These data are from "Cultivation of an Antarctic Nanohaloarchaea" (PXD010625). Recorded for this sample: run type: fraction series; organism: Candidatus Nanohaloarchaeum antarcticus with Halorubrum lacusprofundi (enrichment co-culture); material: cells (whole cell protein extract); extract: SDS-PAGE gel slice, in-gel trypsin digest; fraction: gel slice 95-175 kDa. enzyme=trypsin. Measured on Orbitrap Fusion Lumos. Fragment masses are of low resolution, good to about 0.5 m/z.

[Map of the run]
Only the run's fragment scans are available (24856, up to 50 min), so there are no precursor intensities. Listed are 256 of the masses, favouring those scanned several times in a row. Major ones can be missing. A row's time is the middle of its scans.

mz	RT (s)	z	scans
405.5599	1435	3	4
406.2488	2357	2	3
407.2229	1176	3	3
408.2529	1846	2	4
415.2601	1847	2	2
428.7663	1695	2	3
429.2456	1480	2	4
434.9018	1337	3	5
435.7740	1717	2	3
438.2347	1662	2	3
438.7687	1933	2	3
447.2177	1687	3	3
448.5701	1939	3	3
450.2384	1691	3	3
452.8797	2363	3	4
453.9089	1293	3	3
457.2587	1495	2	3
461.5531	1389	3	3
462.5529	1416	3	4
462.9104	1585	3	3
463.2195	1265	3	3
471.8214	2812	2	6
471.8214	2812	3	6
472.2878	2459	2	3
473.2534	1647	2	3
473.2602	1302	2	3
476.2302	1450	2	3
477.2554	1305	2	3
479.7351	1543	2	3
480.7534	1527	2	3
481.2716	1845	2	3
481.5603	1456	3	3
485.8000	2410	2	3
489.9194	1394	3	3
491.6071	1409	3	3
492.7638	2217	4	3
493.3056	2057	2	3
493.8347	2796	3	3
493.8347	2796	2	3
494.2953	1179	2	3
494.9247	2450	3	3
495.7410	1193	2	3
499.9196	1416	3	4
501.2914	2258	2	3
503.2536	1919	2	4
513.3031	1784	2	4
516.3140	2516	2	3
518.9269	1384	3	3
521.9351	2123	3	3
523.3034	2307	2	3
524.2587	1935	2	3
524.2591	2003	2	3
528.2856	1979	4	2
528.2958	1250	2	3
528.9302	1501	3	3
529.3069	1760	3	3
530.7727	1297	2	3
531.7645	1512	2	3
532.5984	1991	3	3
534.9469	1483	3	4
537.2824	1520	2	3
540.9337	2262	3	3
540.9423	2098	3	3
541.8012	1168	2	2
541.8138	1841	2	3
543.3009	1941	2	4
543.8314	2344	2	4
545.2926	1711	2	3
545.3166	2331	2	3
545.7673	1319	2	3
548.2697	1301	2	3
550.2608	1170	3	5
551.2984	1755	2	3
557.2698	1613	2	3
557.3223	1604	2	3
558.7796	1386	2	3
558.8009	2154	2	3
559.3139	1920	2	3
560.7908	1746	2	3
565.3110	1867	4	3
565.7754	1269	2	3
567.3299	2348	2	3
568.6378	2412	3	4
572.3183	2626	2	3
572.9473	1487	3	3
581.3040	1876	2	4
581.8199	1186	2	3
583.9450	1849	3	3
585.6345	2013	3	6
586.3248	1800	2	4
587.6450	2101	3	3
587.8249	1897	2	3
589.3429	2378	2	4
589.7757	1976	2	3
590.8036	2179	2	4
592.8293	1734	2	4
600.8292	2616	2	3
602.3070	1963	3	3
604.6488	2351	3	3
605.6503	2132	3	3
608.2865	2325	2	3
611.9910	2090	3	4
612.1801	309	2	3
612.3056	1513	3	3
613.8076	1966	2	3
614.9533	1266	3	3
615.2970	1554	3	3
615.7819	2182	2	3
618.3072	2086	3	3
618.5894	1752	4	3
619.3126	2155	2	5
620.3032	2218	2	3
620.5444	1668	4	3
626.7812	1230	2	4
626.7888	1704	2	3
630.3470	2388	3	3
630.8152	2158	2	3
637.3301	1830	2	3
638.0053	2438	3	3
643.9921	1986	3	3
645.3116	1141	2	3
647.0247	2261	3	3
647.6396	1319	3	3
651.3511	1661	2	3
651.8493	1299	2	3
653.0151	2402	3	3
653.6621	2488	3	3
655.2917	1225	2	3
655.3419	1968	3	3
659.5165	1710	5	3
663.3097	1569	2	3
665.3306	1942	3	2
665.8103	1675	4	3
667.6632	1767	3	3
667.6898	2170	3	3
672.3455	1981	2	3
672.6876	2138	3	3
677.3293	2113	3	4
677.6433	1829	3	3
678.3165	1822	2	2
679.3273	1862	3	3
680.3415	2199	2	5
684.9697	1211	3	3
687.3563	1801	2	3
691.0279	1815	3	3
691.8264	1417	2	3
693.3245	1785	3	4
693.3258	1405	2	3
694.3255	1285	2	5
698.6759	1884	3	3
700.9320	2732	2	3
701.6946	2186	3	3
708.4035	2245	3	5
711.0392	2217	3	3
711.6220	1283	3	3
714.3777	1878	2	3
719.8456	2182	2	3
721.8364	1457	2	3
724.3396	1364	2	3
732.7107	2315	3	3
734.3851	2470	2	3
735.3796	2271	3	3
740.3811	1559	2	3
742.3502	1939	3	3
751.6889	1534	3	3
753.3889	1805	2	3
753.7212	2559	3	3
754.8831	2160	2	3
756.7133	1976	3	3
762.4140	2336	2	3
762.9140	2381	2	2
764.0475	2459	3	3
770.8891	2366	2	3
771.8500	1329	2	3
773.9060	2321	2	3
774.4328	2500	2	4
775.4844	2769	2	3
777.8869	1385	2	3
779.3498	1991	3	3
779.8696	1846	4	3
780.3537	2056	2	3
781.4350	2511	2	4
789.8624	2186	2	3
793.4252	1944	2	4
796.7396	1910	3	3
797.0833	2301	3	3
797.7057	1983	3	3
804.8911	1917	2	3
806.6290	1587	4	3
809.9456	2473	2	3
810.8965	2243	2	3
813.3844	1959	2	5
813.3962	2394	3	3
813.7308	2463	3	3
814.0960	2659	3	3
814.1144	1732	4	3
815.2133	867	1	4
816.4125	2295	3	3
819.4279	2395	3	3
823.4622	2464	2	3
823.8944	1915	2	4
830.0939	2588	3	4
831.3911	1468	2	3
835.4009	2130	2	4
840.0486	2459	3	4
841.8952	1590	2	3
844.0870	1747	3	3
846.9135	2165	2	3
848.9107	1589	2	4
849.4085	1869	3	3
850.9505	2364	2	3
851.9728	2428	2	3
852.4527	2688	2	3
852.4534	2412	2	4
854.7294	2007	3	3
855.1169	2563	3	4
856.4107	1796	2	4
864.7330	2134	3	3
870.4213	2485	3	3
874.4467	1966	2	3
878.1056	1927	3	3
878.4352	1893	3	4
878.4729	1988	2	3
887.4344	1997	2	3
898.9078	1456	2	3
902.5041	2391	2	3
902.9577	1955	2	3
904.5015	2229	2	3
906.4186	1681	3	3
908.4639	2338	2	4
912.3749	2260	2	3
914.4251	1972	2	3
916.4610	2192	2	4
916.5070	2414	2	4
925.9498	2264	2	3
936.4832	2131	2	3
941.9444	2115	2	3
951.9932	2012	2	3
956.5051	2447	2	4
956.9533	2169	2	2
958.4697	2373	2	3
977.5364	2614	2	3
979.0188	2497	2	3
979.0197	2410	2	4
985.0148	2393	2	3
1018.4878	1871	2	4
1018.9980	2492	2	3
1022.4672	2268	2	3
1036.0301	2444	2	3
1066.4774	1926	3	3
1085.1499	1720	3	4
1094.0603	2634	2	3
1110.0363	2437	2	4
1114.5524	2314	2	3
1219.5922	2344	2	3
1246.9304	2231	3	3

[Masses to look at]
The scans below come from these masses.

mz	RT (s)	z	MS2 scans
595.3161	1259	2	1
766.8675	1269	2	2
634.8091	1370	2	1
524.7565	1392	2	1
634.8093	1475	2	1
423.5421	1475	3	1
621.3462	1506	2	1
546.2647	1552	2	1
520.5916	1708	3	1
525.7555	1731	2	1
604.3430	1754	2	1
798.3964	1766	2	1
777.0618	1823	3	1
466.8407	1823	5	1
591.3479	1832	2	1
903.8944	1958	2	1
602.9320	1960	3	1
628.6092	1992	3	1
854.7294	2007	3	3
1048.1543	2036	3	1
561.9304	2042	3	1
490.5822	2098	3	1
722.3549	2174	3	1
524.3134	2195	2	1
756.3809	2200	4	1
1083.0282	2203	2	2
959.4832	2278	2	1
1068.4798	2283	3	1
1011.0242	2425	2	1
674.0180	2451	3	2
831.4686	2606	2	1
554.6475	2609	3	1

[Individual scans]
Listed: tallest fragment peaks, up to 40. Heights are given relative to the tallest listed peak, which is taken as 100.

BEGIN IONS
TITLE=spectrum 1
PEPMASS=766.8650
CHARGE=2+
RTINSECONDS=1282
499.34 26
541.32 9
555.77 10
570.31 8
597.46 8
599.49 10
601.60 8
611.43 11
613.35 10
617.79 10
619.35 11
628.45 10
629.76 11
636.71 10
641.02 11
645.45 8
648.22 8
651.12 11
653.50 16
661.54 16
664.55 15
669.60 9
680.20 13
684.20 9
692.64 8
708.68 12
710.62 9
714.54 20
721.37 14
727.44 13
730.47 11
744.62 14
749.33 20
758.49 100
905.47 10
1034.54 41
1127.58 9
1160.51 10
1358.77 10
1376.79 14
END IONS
Peak annotations: none
Leading candidate: unidentified

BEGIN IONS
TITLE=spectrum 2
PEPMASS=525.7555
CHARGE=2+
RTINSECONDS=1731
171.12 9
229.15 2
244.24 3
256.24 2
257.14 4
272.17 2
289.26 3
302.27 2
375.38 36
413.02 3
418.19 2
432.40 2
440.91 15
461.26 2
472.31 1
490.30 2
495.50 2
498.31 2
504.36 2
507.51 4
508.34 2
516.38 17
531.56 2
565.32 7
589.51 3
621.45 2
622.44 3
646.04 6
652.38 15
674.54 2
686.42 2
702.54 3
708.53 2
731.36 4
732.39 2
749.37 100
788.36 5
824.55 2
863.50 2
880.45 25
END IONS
Peak annotations: [(289.26, "y2"), (418.19, "y3"), (565.32, "y4"), (652.38, "y5"), (749.37, "y6"), (375.38, "y6^2"), (880.45, "y7"), (440.91, "y7^2"), (490.30, "y8^2"), (171.12, "b2"), (272.17, "y2-17"), (731.36, "y6-18")]
Leading candidate: AVMPSFENR
Match probability: 0.99
Runners-up: none in contention

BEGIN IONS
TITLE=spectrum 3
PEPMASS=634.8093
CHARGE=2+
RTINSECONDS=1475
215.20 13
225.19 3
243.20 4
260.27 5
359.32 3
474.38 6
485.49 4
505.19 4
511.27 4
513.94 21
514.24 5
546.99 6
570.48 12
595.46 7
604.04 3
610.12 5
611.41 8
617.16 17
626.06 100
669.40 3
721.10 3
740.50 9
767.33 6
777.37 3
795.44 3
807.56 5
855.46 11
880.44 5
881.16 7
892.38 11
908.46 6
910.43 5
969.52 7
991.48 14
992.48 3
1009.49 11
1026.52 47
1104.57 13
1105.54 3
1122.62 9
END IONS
Peak annotations: [(260.27, "y2"), (359.32, "y3"), (474.38, "y4"), (611.41, "y5"), (740.50, "y6"), (855.46, "y7"), (969.52, "y8"), (485.49, "y8^2"), (1026.52, "y9"), (513.94, "y9^2"), (570.48, "y10^2"), (795.44, "b7"), (910.43, "b8"), (1009.49, "b9"), (1122.62, "b10"), (225.19, "b2-18"), (511.27, "b5-18"), (777.37, "b7-18"), (892.38, "b8-18"), (991.48, "b9-18"), (1104.57, "b10-18"), (215.20, "a2"), (767.33, "a7"), (626.06, "p-18^2")]
Leading candidate: ELGNDEHDVLK
Match probability: 0.99
Runners-up: none in contention

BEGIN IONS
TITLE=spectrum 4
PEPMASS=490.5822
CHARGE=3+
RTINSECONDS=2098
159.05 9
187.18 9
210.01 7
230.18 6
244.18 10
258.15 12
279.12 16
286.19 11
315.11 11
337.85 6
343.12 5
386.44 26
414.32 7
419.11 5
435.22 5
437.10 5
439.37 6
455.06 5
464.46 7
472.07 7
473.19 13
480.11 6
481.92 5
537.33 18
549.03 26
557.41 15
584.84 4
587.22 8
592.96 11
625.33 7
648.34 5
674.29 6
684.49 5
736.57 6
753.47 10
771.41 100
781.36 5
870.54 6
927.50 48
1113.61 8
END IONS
Peak annotations: [(537.33, "y4"), (674.29, "y5"), (337.85, "y5^2"), (771.41, "y6"), (386.44, "y6^2"), (870.54, "y7"), (927.50, "y8"), (464.46, "y8^2"), (1113.61, "y9"), (557.41, "y9^2"), (592.96, "y10^2"), (187.18, "b2"), (286.19, "b3"), (549.03, "y9-17^2"), (258.15, "a3 or y6^3"), (159.05, "imm. W")]
Leading candidate: ADVAWGVPHGFWK
Match probability: 0.99
Runners-up: none in contention

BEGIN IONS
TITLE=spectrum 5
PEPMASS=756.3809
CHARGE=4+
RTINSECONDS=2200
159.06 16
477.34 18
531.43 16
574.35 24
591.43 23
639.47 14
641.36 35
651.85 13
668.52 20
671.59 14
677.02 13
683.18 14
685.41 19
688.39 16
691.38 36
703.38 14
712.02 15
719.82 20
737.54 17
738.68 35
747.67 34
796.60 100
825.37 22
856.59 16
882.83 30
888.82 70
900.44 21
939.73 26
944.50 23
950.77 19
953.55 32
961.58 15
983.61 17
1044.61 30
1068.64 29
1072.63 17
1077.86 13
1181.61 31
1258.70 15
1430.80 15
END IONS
Peak annotations: [(477.34, "y4"), (574.35, "y5"), (688.39, "y6"), (825.37, "y7"), (953.55, "y9"), (1068.64, "y10"), (1181.61, "y11"), (591.43, "y11^2"), (691.38, "y13^2"), (747.67, "y14^2"), (796.60, "y15^2"), (531.43, "y15^3"), (882.83, "y17^2"), (888.82, "y25^3"), (950.77, "y26^3"), (1044.61, "b9"), (1258.70, "b11"), (1430.80, "b13"), (159.06, "imm. W")]
Leading candidate: ATWPGRFEVVDTAPLTVLDGAHNPAAC(cam)R as its M+1 isotope
Match probability: 0.99
Runners-up: none in contention

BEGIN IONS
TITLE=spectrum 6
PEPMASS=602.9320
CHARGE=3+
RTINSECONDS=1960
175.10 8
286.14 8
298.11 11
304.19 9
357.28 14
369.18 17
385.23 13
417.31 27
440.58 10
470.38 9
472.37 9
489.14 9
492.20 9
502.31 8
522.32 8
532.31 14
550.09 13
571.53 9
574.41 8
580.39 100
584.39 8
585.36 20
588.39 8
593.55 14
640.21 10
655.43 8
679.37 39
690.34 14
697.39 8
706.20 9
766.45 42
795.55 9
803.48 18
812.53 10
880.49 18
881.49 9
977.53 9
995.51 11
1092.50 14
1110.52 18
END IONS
Peak annotations: [(175.10, "y1"), (304.19, "y2"), (417.31, "y3"), (580.39, "y4"), (679.37, "y5"), (766.45, "y6"), (995.51, "y8"), (1110.52, "y9"), (697.39, "b6"), (286.14, "y2-18"), (977.53, "y8-18"), (1092.50, "y9-18"), (298.11, "b3-18"), (369.18, "b4-18"), (532.31, "b5-18"), (522.32, "a5")]
Leading candidate: EGEAYFDNDSVYLER
Match probability: 0.99
Runners-up: none in contention

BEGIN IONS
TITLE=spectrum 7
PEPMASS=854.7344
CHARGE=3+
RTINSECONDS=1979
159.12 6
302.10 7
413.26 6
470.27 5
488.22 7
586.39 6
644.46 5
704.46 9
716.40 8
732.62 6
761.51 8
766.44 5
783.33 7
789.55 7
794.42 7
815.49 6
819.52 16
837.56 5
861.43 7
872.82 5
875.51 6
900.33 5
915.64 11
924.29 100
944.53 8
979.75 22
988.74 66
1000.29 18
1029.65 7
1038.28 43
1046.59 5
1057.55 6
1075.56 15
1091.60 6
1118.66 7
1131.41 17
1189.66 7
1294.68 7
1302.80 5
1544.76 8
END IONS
Peak annotations: [(704.46, "y5"), (819.52, "y6"), (783.33, "y14^2"), (875.51, "y16^2"), (924.29, "y17^2"), (988.74, "y18^2"), (1038.28, "y19^2"), (1131.41, "y20^2"), (302.10, "b3"), (488.22, "b4"), (716.40, "b6"), (413.26, "y3-17"), (979.75, "y18-18^2"), (470.27, "b4-18"), (159.12, "imm. W")]
Leading candidate: DGEWVEPIATSSGVSIDDC(cam)NRVR
Match probability: 0.90
Runners-up: none in contention

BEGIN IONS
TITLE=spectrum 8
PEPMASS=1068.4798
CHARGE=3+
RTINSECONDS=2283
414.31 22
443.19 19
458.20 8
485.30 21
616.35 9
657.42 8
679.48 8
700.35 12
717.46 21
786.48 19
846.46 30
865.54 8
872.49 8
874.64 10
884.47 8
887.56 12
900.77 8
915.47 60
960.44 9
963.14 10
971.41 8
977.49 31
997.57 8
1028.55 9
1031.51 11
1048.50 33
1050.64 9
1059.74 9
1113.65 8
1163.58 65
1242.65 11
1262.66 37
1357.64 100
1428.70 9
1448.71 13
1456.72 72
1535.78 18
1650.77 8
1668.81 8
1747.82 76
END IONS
Peak annotations: [(414.31, "y4"), (616.35, "y6"), (717.46, "y7"), (846.46, "y8"), (977.49, "y9"), (1048.50, "y10"), (1163.58, "y11"), (1262.66, "y12"), (1448.71, "y13"), (1535.78, "y14"), (1650.77, "y15"), (1747.82, "y16"), (874.64, "y16^2"), (657.42, "b6"), (786.48, "b7"), (915.47, "b8"), (458.20, "b8^2"), (1113.65, "b10"), (1242.65, "b11"), (1357.64, "b12"), (679.48, "b12^2"), (1456.72, "b13"), (1668.81, "b15"), (971.41, "b17^2"), (700.35, "y7-17"), (960.44, "y9-17"), (1031.51, "y10-17"), (865.54, "y16-18^2"), (887.56, "a8"), (1428.70, "a13"), (485.30, "y5 or b4")]
Leading candidate: ARQEATEEPTEDVPDSWVDAMETMAPAAR
Match probability: 0.99
Runners-up: none in contention

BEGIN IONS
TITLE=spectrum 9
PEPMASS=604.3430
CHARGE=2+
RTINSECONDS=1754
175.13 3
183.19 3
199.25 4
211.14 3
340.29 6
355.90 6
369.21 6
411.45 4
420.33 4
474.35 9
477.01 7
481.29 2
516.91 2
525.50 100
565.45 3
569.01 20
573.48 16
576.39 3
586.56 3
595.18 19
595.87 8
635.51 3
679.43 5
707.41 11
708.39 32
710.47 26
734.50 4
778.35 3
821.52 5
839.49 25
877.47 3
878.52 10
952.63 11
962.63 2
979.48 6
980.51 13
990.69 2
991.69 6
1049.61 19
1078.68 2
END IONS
Peak annotations: [(175.13, "y1"), (474.35, "y4"), (573.48, "y5"), (710.47, "y6"), (355.90, "y6^2"), (839.49, "y7"), (420.33, "y7^2"), (952.63, "y8"), (477.01, "y8^2"), (1049.61, "y9"), (525.50, "y9^2"), (569.01, "y10^2"), (369.21, "b4"), (734.50, "b7"), (481.29, "b5-17"), (595.18, "p-18^2")]
Leading candidate: ASPLEHVSLVR
Match probability: 0.99
Runners-up: none in contention

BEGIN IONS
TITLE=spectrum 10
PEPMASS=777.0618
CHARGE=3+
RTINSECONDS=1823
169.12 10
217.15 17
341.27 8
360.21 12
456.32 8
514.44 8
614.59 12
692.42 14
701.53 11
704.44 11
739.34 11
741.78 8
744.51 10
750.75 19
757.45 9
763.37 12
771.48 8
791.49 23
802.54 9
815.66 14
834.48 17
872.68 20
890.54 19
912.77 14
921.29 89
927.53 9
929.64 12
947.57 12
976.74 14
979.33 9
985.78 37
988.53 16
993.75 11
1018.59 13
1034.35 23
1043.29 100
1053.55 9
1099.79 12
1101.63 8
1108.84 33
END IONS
Peak annotations: [(341.27, "y3"), (456.32, "y4"), (692.42, "y6"), (763.37, "y7"), (834.48, "y8"), (947.57, "y9"), (1018.59, "y10"), (701.53, "y13^2"), (872.68, "y16^2"), (921.29, "y17^2"), (985.78, "y18^2"), (1043.29, "y19^2"), (1108.84, "y20^2"), (360.21, "b3"), (976.74, "y18-18^2"), (1099.79, "y20-18^2"), (217.15, "a2"), (614.59, "y17^3 or y12-18^2"), (771.48, "p-18^3")]
Leading candidate: LMDEPDNIRNIAIAAHVDHGK
Match probability: 0.99
Runners-up: none in contention

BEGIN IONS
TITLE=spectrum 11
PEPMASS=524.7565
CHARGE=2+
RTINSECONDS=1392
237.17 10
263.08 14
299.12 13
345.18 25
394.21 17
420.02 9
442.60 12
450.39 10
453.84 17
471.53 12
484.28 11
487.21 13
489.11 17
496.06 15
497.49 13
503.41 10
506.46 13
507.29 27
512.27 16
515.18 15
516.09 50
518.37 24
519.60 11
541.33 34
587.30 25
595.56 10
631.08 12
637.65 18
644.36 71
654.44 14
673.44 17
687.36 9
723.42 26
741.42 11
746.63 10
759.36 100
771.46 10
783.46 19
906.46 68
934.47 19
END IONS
Peak annotations: [(345.18, "y3"), (587.30, "y6"), (644.36, "y7"), (759.36, "y8"), (906.46, "y9"), (453.84, "y9^2"), (515.18, "b6-18"), (687.36, "b8-17"), (516.09, "p-18^2")]
Leading candidate: AAFDGAGNPTK
Match probability: 0.99
Runners-up: none in contention

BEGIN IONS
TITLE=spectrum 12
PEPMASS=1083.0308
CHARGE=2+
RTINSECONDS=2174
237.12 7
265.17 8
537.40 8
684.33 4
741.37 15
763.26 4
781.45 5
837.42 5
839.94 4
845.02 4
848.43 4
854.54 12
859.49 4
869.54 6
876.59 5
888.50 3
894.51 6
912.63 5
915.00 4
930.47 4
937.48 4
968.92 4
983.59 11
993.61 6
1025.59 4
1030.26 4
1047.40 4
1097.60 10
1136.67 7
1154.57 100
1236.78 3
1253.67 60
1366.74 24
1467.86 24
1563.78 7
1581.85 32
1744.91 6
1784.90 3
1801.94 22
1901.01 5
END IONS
Peak annotations: [(537.40, "y5"), (684.33, "y6"), (741.37, "y7"), (854.54, "y8"), (983.59, "y9"), (1097.60, "y10"), (1154.57, "y11"), (1253.67, "y12"), (1366.74, "y13"), (1467.86, "y14"), (1581.85, "y15"), (1744.91, "y16"), (1801.94, "y17"), (1901.01, "y18"), (265.17, "b2"), (912.63, "b8"), (837.42, "y8-17"), (1136.67, "y11-18"), (1236.78, "y12-17"), (1563.78, "y15-18"), (1784.90, "y17-17"), (781.45, "b7-18"), (894.51, "b8-18"), (993.61, "b9-18"), (237.12, "a2")]
Leading candidate: TYVGYNTLVGNELGFSTSSR
Match probability: 0.99
Runners-up: none in contention

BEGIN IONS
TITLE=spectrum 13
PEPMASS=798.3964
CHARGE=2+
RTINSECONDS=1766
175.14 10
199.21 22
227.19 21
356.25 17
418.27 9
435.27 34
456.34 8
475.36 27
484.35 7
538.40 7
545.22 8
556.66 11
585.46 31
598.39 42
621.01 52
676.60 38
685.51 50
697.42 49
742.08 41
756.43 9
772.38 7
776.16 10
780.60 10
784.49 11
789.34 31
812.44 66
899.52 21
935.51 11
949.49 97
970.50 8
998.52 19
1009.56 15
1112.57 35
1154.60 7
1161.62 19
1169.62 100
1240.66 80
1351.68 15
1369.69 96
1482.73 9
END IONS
Peak annotations: [(175.14, "y1"), (435.27, "y3"), (598.39, "y4"), (697.42, "y5"), (812.44, "y6"), (949.49, "y7"), (475.36, "y7^2"), (1112.57, "y8"), (556.66, "y8^2"), (1169.62, "y9"), (585.46, "y9^2"), (1240.66, "y10"), (621.01, "y10^2"), (1369.69, "y11"), (685.51, "y11^2"), (1482.73, "y12"), (742.08, "y12^2"), (227.19, "b2"), (356.25, "b3"), (484.35, "b5"), (784.49, "b7"), (899.52, "b8"), (998.52, "b9"), (1161.62, "b10"), (418.27, "y3-17"), (1351.68, "y11-18"), (199.21, "a2"), (456.34, "a5"), (756.43, "a7"), (970.50, "a9"), (789.34, "p-18^2")]
Leading candidate: LLEAGYHDVYPYR
Match probability: 0.99
Runners-up: none in contention

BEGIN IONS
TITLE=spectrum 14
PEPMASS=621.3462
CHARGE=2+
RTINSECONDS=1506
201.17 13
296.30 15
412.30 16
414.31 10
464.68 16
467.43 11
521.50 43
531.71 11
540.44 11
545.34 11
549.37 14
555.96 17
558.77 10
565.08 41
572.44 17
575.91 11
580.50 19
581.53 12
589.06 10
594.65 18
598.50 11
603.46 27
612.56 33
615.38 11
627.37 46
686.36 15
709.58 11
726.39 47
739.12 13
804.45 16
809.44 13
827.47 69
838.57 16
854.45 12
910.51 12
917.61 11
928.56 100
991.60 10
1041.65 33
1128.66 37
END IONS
Peak annotations: [(412.30, "y3"), (540.44, "y4"), (627.37, "y5"), (726.39, "y6"), (827.47, "y7"), (414.31, "y7^2"), (928.56, "y8"), (1041.65, "y9"), (521.50, "y9^2"), (1128.66, "y10"), (565.08, "y10^2"), (201.17, "b2"), (615.38, "b6"), (809.44, "y7-18"), (910.51, "y8-18"), (555.96, "y10-18^2"), (296.30, "b3-18"), (612.56, "p-18^2")]
Leading candidate: ISLTTVSQHQK
Match probability: 0.99
Runners-up: none in contention

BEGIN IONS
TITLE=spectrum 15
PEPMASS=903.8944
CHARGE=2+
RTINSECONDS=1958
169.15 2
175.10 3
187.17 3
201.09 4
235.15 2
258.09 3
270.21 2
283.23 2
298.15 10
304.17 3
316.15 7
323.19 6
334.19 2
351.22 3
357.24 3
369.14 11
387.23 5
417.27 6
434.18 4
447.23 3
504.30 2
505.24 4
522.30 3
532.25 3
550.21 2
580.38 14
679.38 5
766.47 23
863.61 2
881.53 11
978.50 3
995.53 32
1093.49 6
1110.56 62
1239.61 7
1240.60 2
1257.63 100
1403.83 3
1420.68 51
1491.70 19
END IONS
Same neutral mass as scan 6, at another charge and at about the same time. Recurring here: scan 6's y1, y2, y3, y4, y6, y8 and y9.
Peak annotations: [(175.10, "y1"), (304.17, "y2"), (417.27, "y3"), (580.38, "y4"), (766.47, "y6"), (881.53, "y7"), (995.53, "y8"), (1110.56, "y9"), (1257.63, "y10"), (1420.68, "y11"), (1491.70, "y12"), (187.17, "b2"), (316.15, "b3"), (387.23, "b4"), (550.21, "b5"), (863.61, "y7-18"), (978.50, "y8-17"), (1093.49, "y9-17"), (1239.61, "y10-18"), (169.15, "b2-18"), (298.15, "b3-18"), (369.14, "b4-18"), (532.25, "b5-18"), (522.30, "a5")]
Leading candidate: EGEAYFDNDSVYLER
Match probability: 0.99
Runners-up: none in contention

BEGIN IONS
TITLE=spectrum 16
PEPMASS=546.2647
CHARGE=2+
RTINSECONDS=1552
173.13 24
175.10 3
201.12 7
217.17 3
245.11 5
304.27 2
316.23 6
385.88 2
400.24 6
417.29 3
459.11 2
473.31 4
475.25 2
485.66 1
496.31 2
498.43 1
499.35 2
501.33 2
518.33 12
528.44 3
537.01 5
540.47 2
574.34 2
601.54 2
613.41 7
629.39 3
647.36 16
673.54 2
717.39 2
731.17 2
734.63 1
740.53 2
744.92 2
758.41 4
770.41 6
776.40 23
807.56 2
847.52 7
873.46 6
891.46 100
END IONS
Peak annotations: [(175.10, "y1"), (304.27, "y2"), (417.29, "y3"), (518.33, "y4"), (891.46, "y7"), (201.12, "b2"), (574.34, "b5"), (400.24, "y3-17"), (873.46, "y7-18"), (770.41, "b7-18"), (173.13, "a2"), (647.36, "a6")]
Leading candidate: SLEEDTLER
Match probability: 0.90
Runners-up: none in contention

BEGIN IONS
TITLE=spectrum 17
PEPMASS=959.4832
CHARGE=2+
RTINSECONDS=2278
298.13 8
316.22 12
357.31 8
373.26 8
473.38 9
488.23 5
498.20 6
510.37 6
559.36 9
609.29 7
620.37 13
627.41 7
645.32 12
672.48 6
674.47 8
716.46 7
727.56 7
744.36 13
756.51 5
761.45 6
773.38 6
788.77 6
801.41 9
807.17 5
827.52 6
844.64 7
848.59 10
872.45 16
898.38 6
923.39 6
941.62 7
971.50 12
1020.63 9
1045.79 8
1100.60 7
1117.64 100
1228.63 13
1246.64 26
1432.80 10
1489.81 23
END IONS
Peak annotations: [(473.38, "y4"), (620.37, "y5"), (848.59, "y7"), (1020.63, "y9"), (1117.64, "y10"), (559.36, "y10^2"), (1246.64, "y11"), (1432.80, "y12"), (1489.81, "y13"), (316.22, "b3"), (672.48, "b6"), (801.41, "b7"), (898.38, "b8"), (357.31, "y3-17"), (1100.60, "y10-17"), (1228.63, "y11-18"), (298.13, "b3-18"), (773.38, "a7")]
Leading candidate: LDSLGWEPGDEVFVQVK
Match probability: 0.99
Runners-up: none in contention

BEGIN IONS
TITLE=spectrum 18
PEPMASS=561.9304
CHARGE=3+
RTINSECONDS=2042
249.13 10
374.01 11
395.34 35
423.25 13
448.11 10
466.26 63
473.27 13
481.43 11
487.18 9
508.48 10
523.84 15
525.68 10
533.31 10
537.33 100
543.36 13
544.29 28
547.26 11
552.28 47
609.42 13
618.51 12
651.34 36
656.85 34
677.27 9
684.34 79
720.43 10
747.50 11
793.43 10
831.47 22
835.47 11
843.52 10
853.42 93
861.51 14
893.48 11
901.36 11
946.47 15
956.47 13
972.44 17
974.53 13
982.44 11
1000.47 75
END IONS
Peak annotations: [(395.34, "y3"), (466.26, "y4"), (537.33, "y5"), (684.34, "y6"), (831.47, "y7"), (946.47, "y8"), (423.25, "b4"), (552.28, "b5"), (651.34, "b6"), (853.42, "b8"), (1000.47, "b9"), (982.44, "b9-18")]
Leading candidate: AHDVEVSDFFAAGYR
Match probability: 0.99
Runners-up: none in contention

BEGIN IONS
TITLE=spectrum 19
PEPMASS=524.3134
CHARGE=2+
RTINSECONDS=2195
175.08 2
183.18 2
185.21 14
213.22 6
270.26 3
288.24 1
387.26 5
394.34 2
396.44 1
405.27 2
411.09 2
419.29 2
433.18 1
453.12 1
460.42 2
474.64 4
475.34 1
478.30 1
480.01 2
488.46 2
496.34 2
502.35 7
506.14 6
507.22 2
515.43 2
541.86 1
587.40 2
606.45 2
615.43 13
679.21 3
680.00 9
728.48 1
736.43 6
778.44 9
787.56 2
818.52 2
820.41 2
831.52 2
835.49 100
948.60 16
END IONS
Peak annotations: [(288.24, "y2"), (387.26, "y3"), (502.35, "y4"), (615.43, "y5"), (778.44, "y6"), (835.49, "y7"), (948.60, "y8"), (213.22, "b2"), (185.21, "a2"), (515.43, "p-18^2")]
Leading candidate: VLGYLDVLR
Match probability: 0.99
Runners-up: none in contention

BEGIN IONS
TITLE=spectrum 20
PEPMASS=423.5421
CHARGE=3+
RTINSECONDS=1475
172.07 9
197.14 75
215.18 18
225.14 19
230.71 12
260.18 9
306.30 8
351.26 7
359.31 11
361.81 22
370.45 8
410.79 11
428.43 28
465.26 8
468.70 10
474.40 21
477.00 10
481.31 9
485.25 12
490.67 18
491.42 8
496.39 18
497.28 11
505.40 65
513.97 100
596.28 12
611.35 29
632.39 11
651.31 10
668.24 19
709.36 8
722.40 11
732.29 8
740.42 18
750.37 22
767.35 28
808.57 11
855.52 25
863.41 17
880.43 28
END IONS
The same neutral mass as scan 3, at another charge and at about the same time. The peaks in common include scan 3's y2, y3, y4, y5, y6, y7, y8^2 and y9^2.
Peak annotations: [(260.18, "y2"), (359.31, "y3"), (474.40, "y4"), (611.35, "y5"), (306.30, "y5^2"), (740.42, "y6"), (855.52, "y7"), (428.43, "y7^2"), (485.25, "y8^2"), (513.97, "y9^2"), (505.40, "b9^2"), (722.40, "y6-18"), (225.14, "b2-18"), (496.39, "b9-18^2"), (215.18, "a2")]
Leading candidate: ELGNDEHDVLK
Match probability: 0.99
Runners-up: none in contention

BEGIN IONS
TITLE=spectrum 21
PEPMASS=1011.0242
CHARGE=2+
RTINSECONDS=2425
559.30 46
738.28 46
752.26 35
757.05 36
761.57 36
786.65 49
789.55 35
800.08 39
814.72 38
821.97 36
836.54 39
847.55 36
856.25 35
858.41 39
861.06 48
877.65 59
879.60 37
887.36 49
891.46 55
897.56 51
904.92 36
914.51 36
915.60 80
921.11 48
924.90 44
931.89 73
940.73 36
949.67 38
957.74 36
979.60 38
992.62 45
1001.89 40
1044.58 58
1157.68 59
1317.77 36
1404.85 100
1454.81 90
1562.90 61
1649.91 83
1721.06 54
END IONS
Peak annotations: [(559.30, "y5"), (915.60, "y8"), (1044.58, "y9"), (1157.68, "y10"), (1317.77, "y11"), (1404.85, "y12"), (1562.90, "y14"), (1649.91, "y15"), (1721.06, "y16"), (861.06, "y16^2"), (1001.89, "p-18^2")]
Leading candidate: TVVASGTSC(cam)LEQLDALLSR as its M+1 isotope
Match probability: 0.99
Runners-up: none in contention

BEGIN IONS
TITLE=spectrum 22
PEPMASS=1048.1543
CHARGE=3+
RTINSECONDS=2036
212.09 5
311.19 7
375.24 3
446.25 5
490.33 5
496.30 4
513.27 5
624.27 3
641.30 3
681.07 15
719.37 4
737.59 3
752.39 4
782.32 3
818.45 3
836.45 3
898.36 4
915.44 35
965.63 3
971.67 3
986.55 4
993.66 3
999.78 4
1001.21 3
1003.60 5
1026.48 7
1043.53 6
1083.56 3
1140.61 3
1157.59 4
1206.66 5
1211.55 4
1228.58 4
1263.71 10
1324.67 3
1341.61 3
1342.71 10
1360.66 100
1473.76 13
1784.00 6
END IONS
Peak annotations: [(375.24, "y3"), (490.33, "y4"), (719.37, "y6"), (818.45, "y7"), (915.44, "y8"), (1043.53, "y9"), (1206.66, "y10"), (1263.71, "y11"), (1360.66, "y12"), (681.07, "y12^2"), (1473.76, "y13"), (737.59, "y13^2"), (1784.00, "y16"), (993.66, "y18^2"), (513.27, "b5"), (641.30, "b6"), (1157.59, "b12"), (1228.58, "b13"), (898.36, "y8-17"), (1026.48, "y9-17"), (496.30, "b5-17"), (624.27, "b6-17"), (782.32, "b8-17"), (1083.56, "b11-17"), (1140.61, "b12-17"), (1211.55, "b13-17"), (1341.61, "b14-18"), (1342.71, "y12-18 or b14-17")]
Leading candidate: GQNNVQGTSDVGAMPNVLPGYQPVNDDEAR
Match probability: 0.99
Runners-up: none in contention

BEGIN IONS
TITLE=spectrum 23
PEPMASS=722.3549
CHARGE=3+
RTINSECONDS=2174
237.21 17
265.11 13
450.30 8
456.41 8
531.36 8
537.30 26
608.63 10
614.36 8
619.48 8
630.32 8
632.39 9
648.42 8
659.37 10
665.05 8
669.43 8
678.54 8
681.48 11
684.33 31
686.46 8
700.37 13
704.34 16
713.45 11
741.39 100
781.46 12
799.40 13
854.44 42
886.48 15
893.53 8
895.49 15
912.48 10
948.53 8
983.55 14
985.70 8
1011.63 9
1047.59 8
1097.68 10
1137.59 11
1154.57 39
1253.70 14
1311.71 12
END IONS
The same neutral mass as scan 12, at another charge and at about the same time. Shared peaks include that scan's y5, y6, y7, y8, y9, y10, y11 and y12.
Peak annotations: [(450.30, "y4"), (537.30, "y5"), (684.33, "y6"), (741.39, "y7"), (854.44, "y8"), (983.55, "y9"), (1097.68, "y10"), (1154.57, "y11"), (1253.70, "y12"), (265.11, "b2"), (799.40, "b7"), (912.48, "b8"), (1011.63, "b9"), (1311.71, "b12"), (1137.59, "y11-17"), (781.46, "b7-18"), (895.49, "b8-17"), (237.21, "a2"), (704.34, "b13-18^2 or b13-17^2")]
Leading candidate: TYVGYNTLVGNELGFSTSSR
Match probability: 0.99
Runners-up: none in contention

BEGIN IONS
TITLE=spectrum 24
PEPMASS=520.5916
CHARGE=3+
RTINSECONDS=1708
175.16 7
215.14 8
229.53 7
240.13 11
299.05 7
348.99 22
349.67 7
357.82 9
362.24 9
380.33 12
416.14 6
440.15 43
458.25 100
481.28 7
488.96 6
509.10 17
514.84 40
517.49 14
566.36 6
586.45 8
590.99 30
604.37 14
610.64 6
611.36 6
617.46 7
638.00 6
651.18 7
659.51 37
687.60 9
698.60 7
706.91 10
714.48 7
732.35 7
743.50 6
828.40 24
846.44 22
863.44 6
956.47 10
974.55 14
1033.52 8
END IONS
Peak annotations: [(175.16, "y1"), (458.25, "y4"), (586.45, "y5"), (714.48, "y6"), (357.82, "y6^2"), (488.96, "y8^2"), (1033.52, "y9"), (517.49, "y9^2"), (590.99, "y10^2"), (659.51, "y11^2"), (440.15, "y11^3"), (380.33, "b3"), (846.44, "b7"), (974.55, "b8"), (348.99, "y6-18^2"), (706.91, "y12-18^2"), (362.24, "b3-18"), (566.36, "b5-18"), (828.40, "b7-18"), (956.47, "b8-18"), (215.14, "a2"), (514.84, "p-18^3")]
Leading candidate: EIHFGFDQKPADR
Match probability: 0.99
Runners-up: none in contention

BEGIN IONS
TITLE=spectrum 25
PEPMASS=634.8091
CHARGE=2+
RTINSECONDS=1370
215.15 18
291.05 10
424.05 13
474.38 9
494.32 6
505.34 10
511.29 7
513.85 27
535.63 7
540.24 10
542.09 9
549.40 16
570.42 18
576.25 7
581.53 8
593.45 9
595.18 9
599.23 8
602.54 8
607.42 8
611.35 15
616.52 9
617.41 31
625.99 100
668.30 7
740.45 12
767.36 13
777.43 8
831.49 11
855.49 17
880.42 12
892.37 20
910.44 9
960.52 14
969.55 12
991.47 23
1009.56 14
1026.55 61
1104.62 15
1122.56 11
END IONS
Same precursor as scan 3, but 2 min earlier. Shared peaks include that scan's y4, y5, y6, y7, y8, y9, y9^2 and y10^2.
Peak annotations: [(474.38, "y4"), (611.35, "y5"), (740.45, "y6"), (855.49, "y7"), (969.55, "y8"), (1026.55, "y9"), (513.85, "y9^2"), (570.42, "y10^2"), (910.44, "b8"), (1122.56, "b10"), (593.45, "y5-18"), (511.29, "b5-18"), (777.43, "b7-18"), (892.37, "b8-18"), (991.47, "b9-18"), (1104.62, "b10-18"), (215.15, "a2"), (767.36, "a7"), (1009.56, "b9 or y9-17"), (625.99, "p-18^2")]
Leading candidate: ELGNDEHDVLK
Match probability: 0.99
Runners-up: none in contention

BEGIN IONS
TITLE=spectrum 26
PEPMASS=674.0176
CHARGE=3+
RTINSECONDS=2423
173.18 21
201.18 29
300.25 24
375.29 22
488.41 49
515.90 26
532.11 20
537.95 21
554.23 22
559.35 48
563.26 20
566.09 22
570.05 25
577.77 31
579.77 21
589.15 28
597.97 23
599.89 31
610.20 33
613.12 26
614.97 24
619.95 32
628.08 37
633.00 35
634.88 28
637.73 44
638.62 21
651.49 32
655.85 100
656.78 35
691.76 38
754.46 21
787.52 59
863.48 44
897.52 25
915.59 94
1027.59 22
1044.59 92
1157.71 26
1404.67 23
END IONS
Peak annotations: [(375.29, "y3"), (488.41, "y4"), (559.35, "y5"), (787.52, "y7"), (915.59, "y8"), (1044.59, "y9"), (1157.71, "y10"), (579.77, "y10^2"), (1404.67, "y12"), (201.18, "b2"), (300.25, "b3"), (863.48, "b9"), (897.52, "y8-18"), (1027.59, "y9-17"), (173.18, "a2")]
Leading candidate: TVVASGTSC(cam)LEQLDALLSR
Match probability: 0.99
Runners-up: none in contention

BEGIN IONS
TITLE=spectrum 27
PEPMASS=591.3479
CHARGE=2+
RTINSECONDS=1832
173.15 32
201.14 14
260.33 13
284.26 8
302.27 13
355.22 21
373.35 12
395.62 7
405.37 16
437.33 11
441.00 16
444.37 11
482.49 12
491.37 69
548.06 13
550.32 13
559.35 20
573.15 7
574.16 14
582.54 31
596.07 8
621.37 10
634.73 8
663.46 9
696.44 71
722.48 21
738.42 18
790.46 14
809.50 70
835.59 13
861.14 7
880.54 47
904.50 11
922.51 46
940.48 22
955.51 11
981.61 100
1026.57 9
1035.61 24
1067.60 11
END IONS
Peak annotations: [(260.33, "y2"), (373.35, "y3"), (444.37, "y4"), (559.35, "y5"), (696.44, "y6"), (809.50, "y7"), (880.54, "y8"), (441.00, "y8^2"), (981.61, "y9"), (491.37, "y9^2"), (548.06, "y10^2"), (201.14, "b2"), (302.27, "b3"), (738.42, "b7"), (922.51, "b9"), (1035.61, "b10"), (482.49, "y9-18^2"), (284.26, "b3-18"), (355.22, "b4-18"), (904.50, "b9-18"), (173.15, "a2"), (405.37, "y7^2 or b8^2"), (582.54, "p-18^2")]
Leading candidate: SLTALHDAILK
Match probability: 0.99
Runners-up: none in contention

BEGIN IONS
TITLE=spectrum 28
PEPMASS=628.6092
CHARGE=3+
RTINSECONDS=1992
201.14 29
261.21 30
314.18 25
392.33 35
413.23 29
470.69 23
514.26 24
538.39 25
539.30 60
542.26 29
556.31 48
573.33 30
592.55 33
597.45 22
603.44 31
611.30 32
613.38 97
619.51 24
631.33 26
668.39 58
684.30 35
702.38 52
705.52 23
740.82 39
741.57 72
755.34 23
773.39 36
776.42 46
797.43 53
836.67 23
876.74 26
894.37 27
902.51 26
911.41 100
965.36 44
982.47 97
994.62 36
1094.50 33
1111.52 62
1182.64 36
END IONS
Peak annotations: [(261.21, "y2"), (392.33, "y3"), (539.30, "y4"), (668.39, "y5"), (797.43, "y6"), (911.41, "y7"), (982.47, "y8"), (1111.52, "y9"), (556.31, "y9^2"), (1182.64, "y10"), (201.14, "b2"), (631.33, "b6"), (702.38, "b7"), (773.39, "b8"), (902.51, "b9"), (894.37, "y7-17"), (314.18, "b3-18"), (413.23, "b4-18"), (542.26, "b5-18"), (684.30, "b7-18"), (755.34, "b8-18")]
Leading candidate: EAMVEAAAEANEEFMNK
Match probability: 0.99
Runners-up: none in contention

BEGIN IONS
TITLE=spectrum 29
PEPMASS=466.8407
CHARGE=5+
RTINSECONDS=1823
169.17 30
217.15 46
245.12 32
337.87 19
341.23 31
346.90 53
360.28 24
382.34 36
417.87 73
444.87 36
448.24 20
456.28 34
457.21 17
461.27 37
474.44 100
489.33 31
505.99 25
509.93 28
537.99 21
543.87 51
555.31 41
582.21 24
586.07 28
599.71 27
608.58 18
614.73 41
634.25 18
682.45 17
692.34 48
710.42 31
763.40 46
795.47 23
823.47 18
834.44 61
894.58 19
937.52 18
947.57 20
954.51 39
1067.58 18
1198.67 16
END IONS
Peak annotations: [(341.23, "y3"), (456.28, "y4"), (555.31, "y5"), (692.34, "y6"), (346.90, "y6^2"), (763.40, "y7"), (382.34, "y7^2"), (834.44, "y8"), (417.87, "y8^2"), (947.57, "y9"), (474.44, "y9^2"), (509.93, "y10^2"), (505.99, "y14^3"), (543.87, "y15^3"), (582.21, "y16^3"), (245.12, "b2"), (360.28, "b3"), (489.33, "b4"), (1198.67, "b10"), (599.71, "b10^2"), (937.52, "b17^2"), (1067.58, "b9-17"), (217.15, "a2"), (537.99, "y15-18^3 or y15-17^3")]
Leading candidate: LMDEPDNIRNIAIAAHVDHGK as its M+1 isotope
Match probability: 0.99
Runners-up: none in contention

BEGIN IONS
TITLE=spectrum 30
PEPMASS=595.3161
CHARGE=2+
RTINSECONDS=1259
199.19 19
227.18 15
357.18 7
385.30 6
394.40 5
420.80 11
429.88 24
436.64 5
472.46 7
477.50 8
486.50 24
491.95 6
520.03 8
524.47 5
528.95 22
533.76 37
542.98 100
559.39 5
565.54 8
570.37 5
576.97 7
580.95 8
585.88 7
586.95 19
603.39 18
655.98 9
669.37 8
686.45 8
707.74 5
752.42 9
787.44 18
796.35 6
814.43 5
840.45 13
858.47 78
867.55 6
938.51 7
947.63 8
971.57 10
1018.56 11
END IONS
Peak annotations: none
Leading candidate: unknown

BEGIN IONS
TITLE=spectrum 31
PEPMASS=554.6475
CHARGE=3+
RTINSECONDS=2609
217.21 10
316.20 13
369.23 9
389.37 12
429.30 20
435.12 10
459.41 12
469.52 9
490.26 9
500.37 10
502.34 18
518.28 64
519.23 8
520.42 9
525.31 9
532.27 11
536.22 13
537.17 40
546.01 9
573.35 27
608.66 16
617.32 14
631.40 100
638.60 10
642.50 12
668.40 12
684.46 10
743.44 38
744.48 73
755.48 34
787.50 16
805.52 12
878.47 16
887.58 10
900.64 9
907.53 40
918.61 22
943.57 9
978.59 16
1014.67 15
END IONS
Peak annotations: [(389.37, "y3"), (518.28, "y4"), (631.40, "y5"), (744.48, "y6"), (907.53, "y7"), (978.59, "y8"), (490.26, "y8^2"), (617.32, "y11^2"), (316.20, "b3"), (429.30, "b4"), (684.46, "b7"), (755.48, "b8"), (918.61, "b9"), (500.37, "y4-18"), (369.23, "b8-18^2"), (217.21, "a2"), (519.23, "y4 13C")]
Leading candidate: MLALPGTAYLIELTR
Match probability: 0.99
Runners-up: none in contention

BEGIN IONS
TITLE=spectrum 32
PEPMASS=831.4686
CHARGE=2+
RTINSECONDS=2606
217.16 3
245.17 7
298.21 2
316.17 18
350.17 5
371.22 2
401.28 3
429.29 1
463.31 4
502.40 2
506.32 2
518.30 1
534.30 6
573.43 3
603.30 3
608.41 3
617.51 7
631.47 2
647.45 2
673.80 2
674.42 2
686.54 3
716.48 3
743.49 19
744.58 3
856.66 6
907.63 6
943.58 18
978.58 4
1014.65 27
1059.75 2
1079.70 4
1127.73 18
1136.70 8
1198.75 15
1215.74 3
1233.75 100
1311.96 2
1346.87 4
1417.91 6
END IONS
Same neutral mass as scan 31, at another charge and at about the same time. Shared peaks include scan 31's b3, b4, y4, y5, y7, y8 and y11^2.
Peak annotations: [(518.30, "y4"), (631.47, "y5"), (907.63, "y7"), (978.58, "y8"), (1079.70, "y9"), (1136.70, "y10"), (1233.75, "y11"), (617.51, "y11^2"), (1346.87, "y12"), (1417.91, "y13"), (245.17, "b2"), (316.17, "b3"), (429.29, "b4"), (1215.74, "y11-18"), (608.41, "y11-18^2"), (298.21, "b3-18"), (1014.65, "b10-17"), (1127.73, "b11-17"), (217.16, "a2"), (401.28, "a4")]
Leading candidate: MLALPGTAYLIELTR
Match probability: 0.99
Runners-up: none in contention

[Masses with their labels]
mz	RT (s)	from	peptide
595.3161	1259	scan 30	unlabelled
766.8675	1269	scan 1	unlabelled
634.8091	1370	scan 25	ELGNDEHDVLK
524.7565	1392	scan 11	AAFDGAGNPTK
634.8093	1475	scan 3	ELGNDEHDVLK
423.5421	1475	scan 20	ELGNDEHDVLK
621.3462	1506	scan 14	ISLTTVSQHQK
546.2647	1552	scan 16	SLEEDTLER
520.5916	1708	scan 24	EIHFGFDQKPADR
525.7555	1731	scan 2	AVMPSFENR
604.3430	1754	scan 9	ASPLEHVSLVR
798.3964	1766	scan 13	LLEAGYHDVYPYR
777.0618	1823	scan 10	LMDEPDNIRNIAIAAHVDHGK
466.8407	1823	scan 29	LMDEPDNIRNIAIAAHVDHGK as its M+1 isotope
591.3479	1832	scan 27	SLTALHDAILK
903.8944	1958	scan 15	EGEAYFDNDSVYLER
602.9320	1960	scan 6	EGEAYFDNDSVYLER
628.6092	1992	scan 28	EAMVEAAAEANEEFMNK
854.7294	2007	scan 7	DGEWVEPIATSSGVSIDDC(cam)NRVR
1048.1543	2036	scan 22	GQNNVQGTSDVGAMPNVLPGYQPVNDDEAR
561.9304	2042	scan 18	AHDVEVSDFFAAGYR
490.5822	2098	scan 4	ADVAWGVPHGFWK
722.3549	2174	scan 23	TYVGYNTLVGNELGFSTSSR
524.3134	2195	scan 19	VLGYLDVLR
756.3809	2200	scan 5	ATWPGRFEVVDTAPLTVLDGAHNPAAC(cam)R as its M+1 isotope
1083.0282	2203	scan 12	TYVGYNTLVGNELGFSTSSR
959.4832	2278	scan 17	LDSLGWEPGDEVFVQVK
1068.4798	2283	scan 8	ARQEATEEPTEDVPDSWVDAMETMAPAAR
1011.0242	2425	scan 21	TVVASGTSC(cam)LEQLDALLSR as its M+1 isotope
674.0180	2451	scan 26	TVVASGTSC(cam)LEQLDALLSR
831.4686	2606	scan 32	MLALPGTAYLIELTR
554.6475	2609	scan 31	MLALPGTAYLIELTR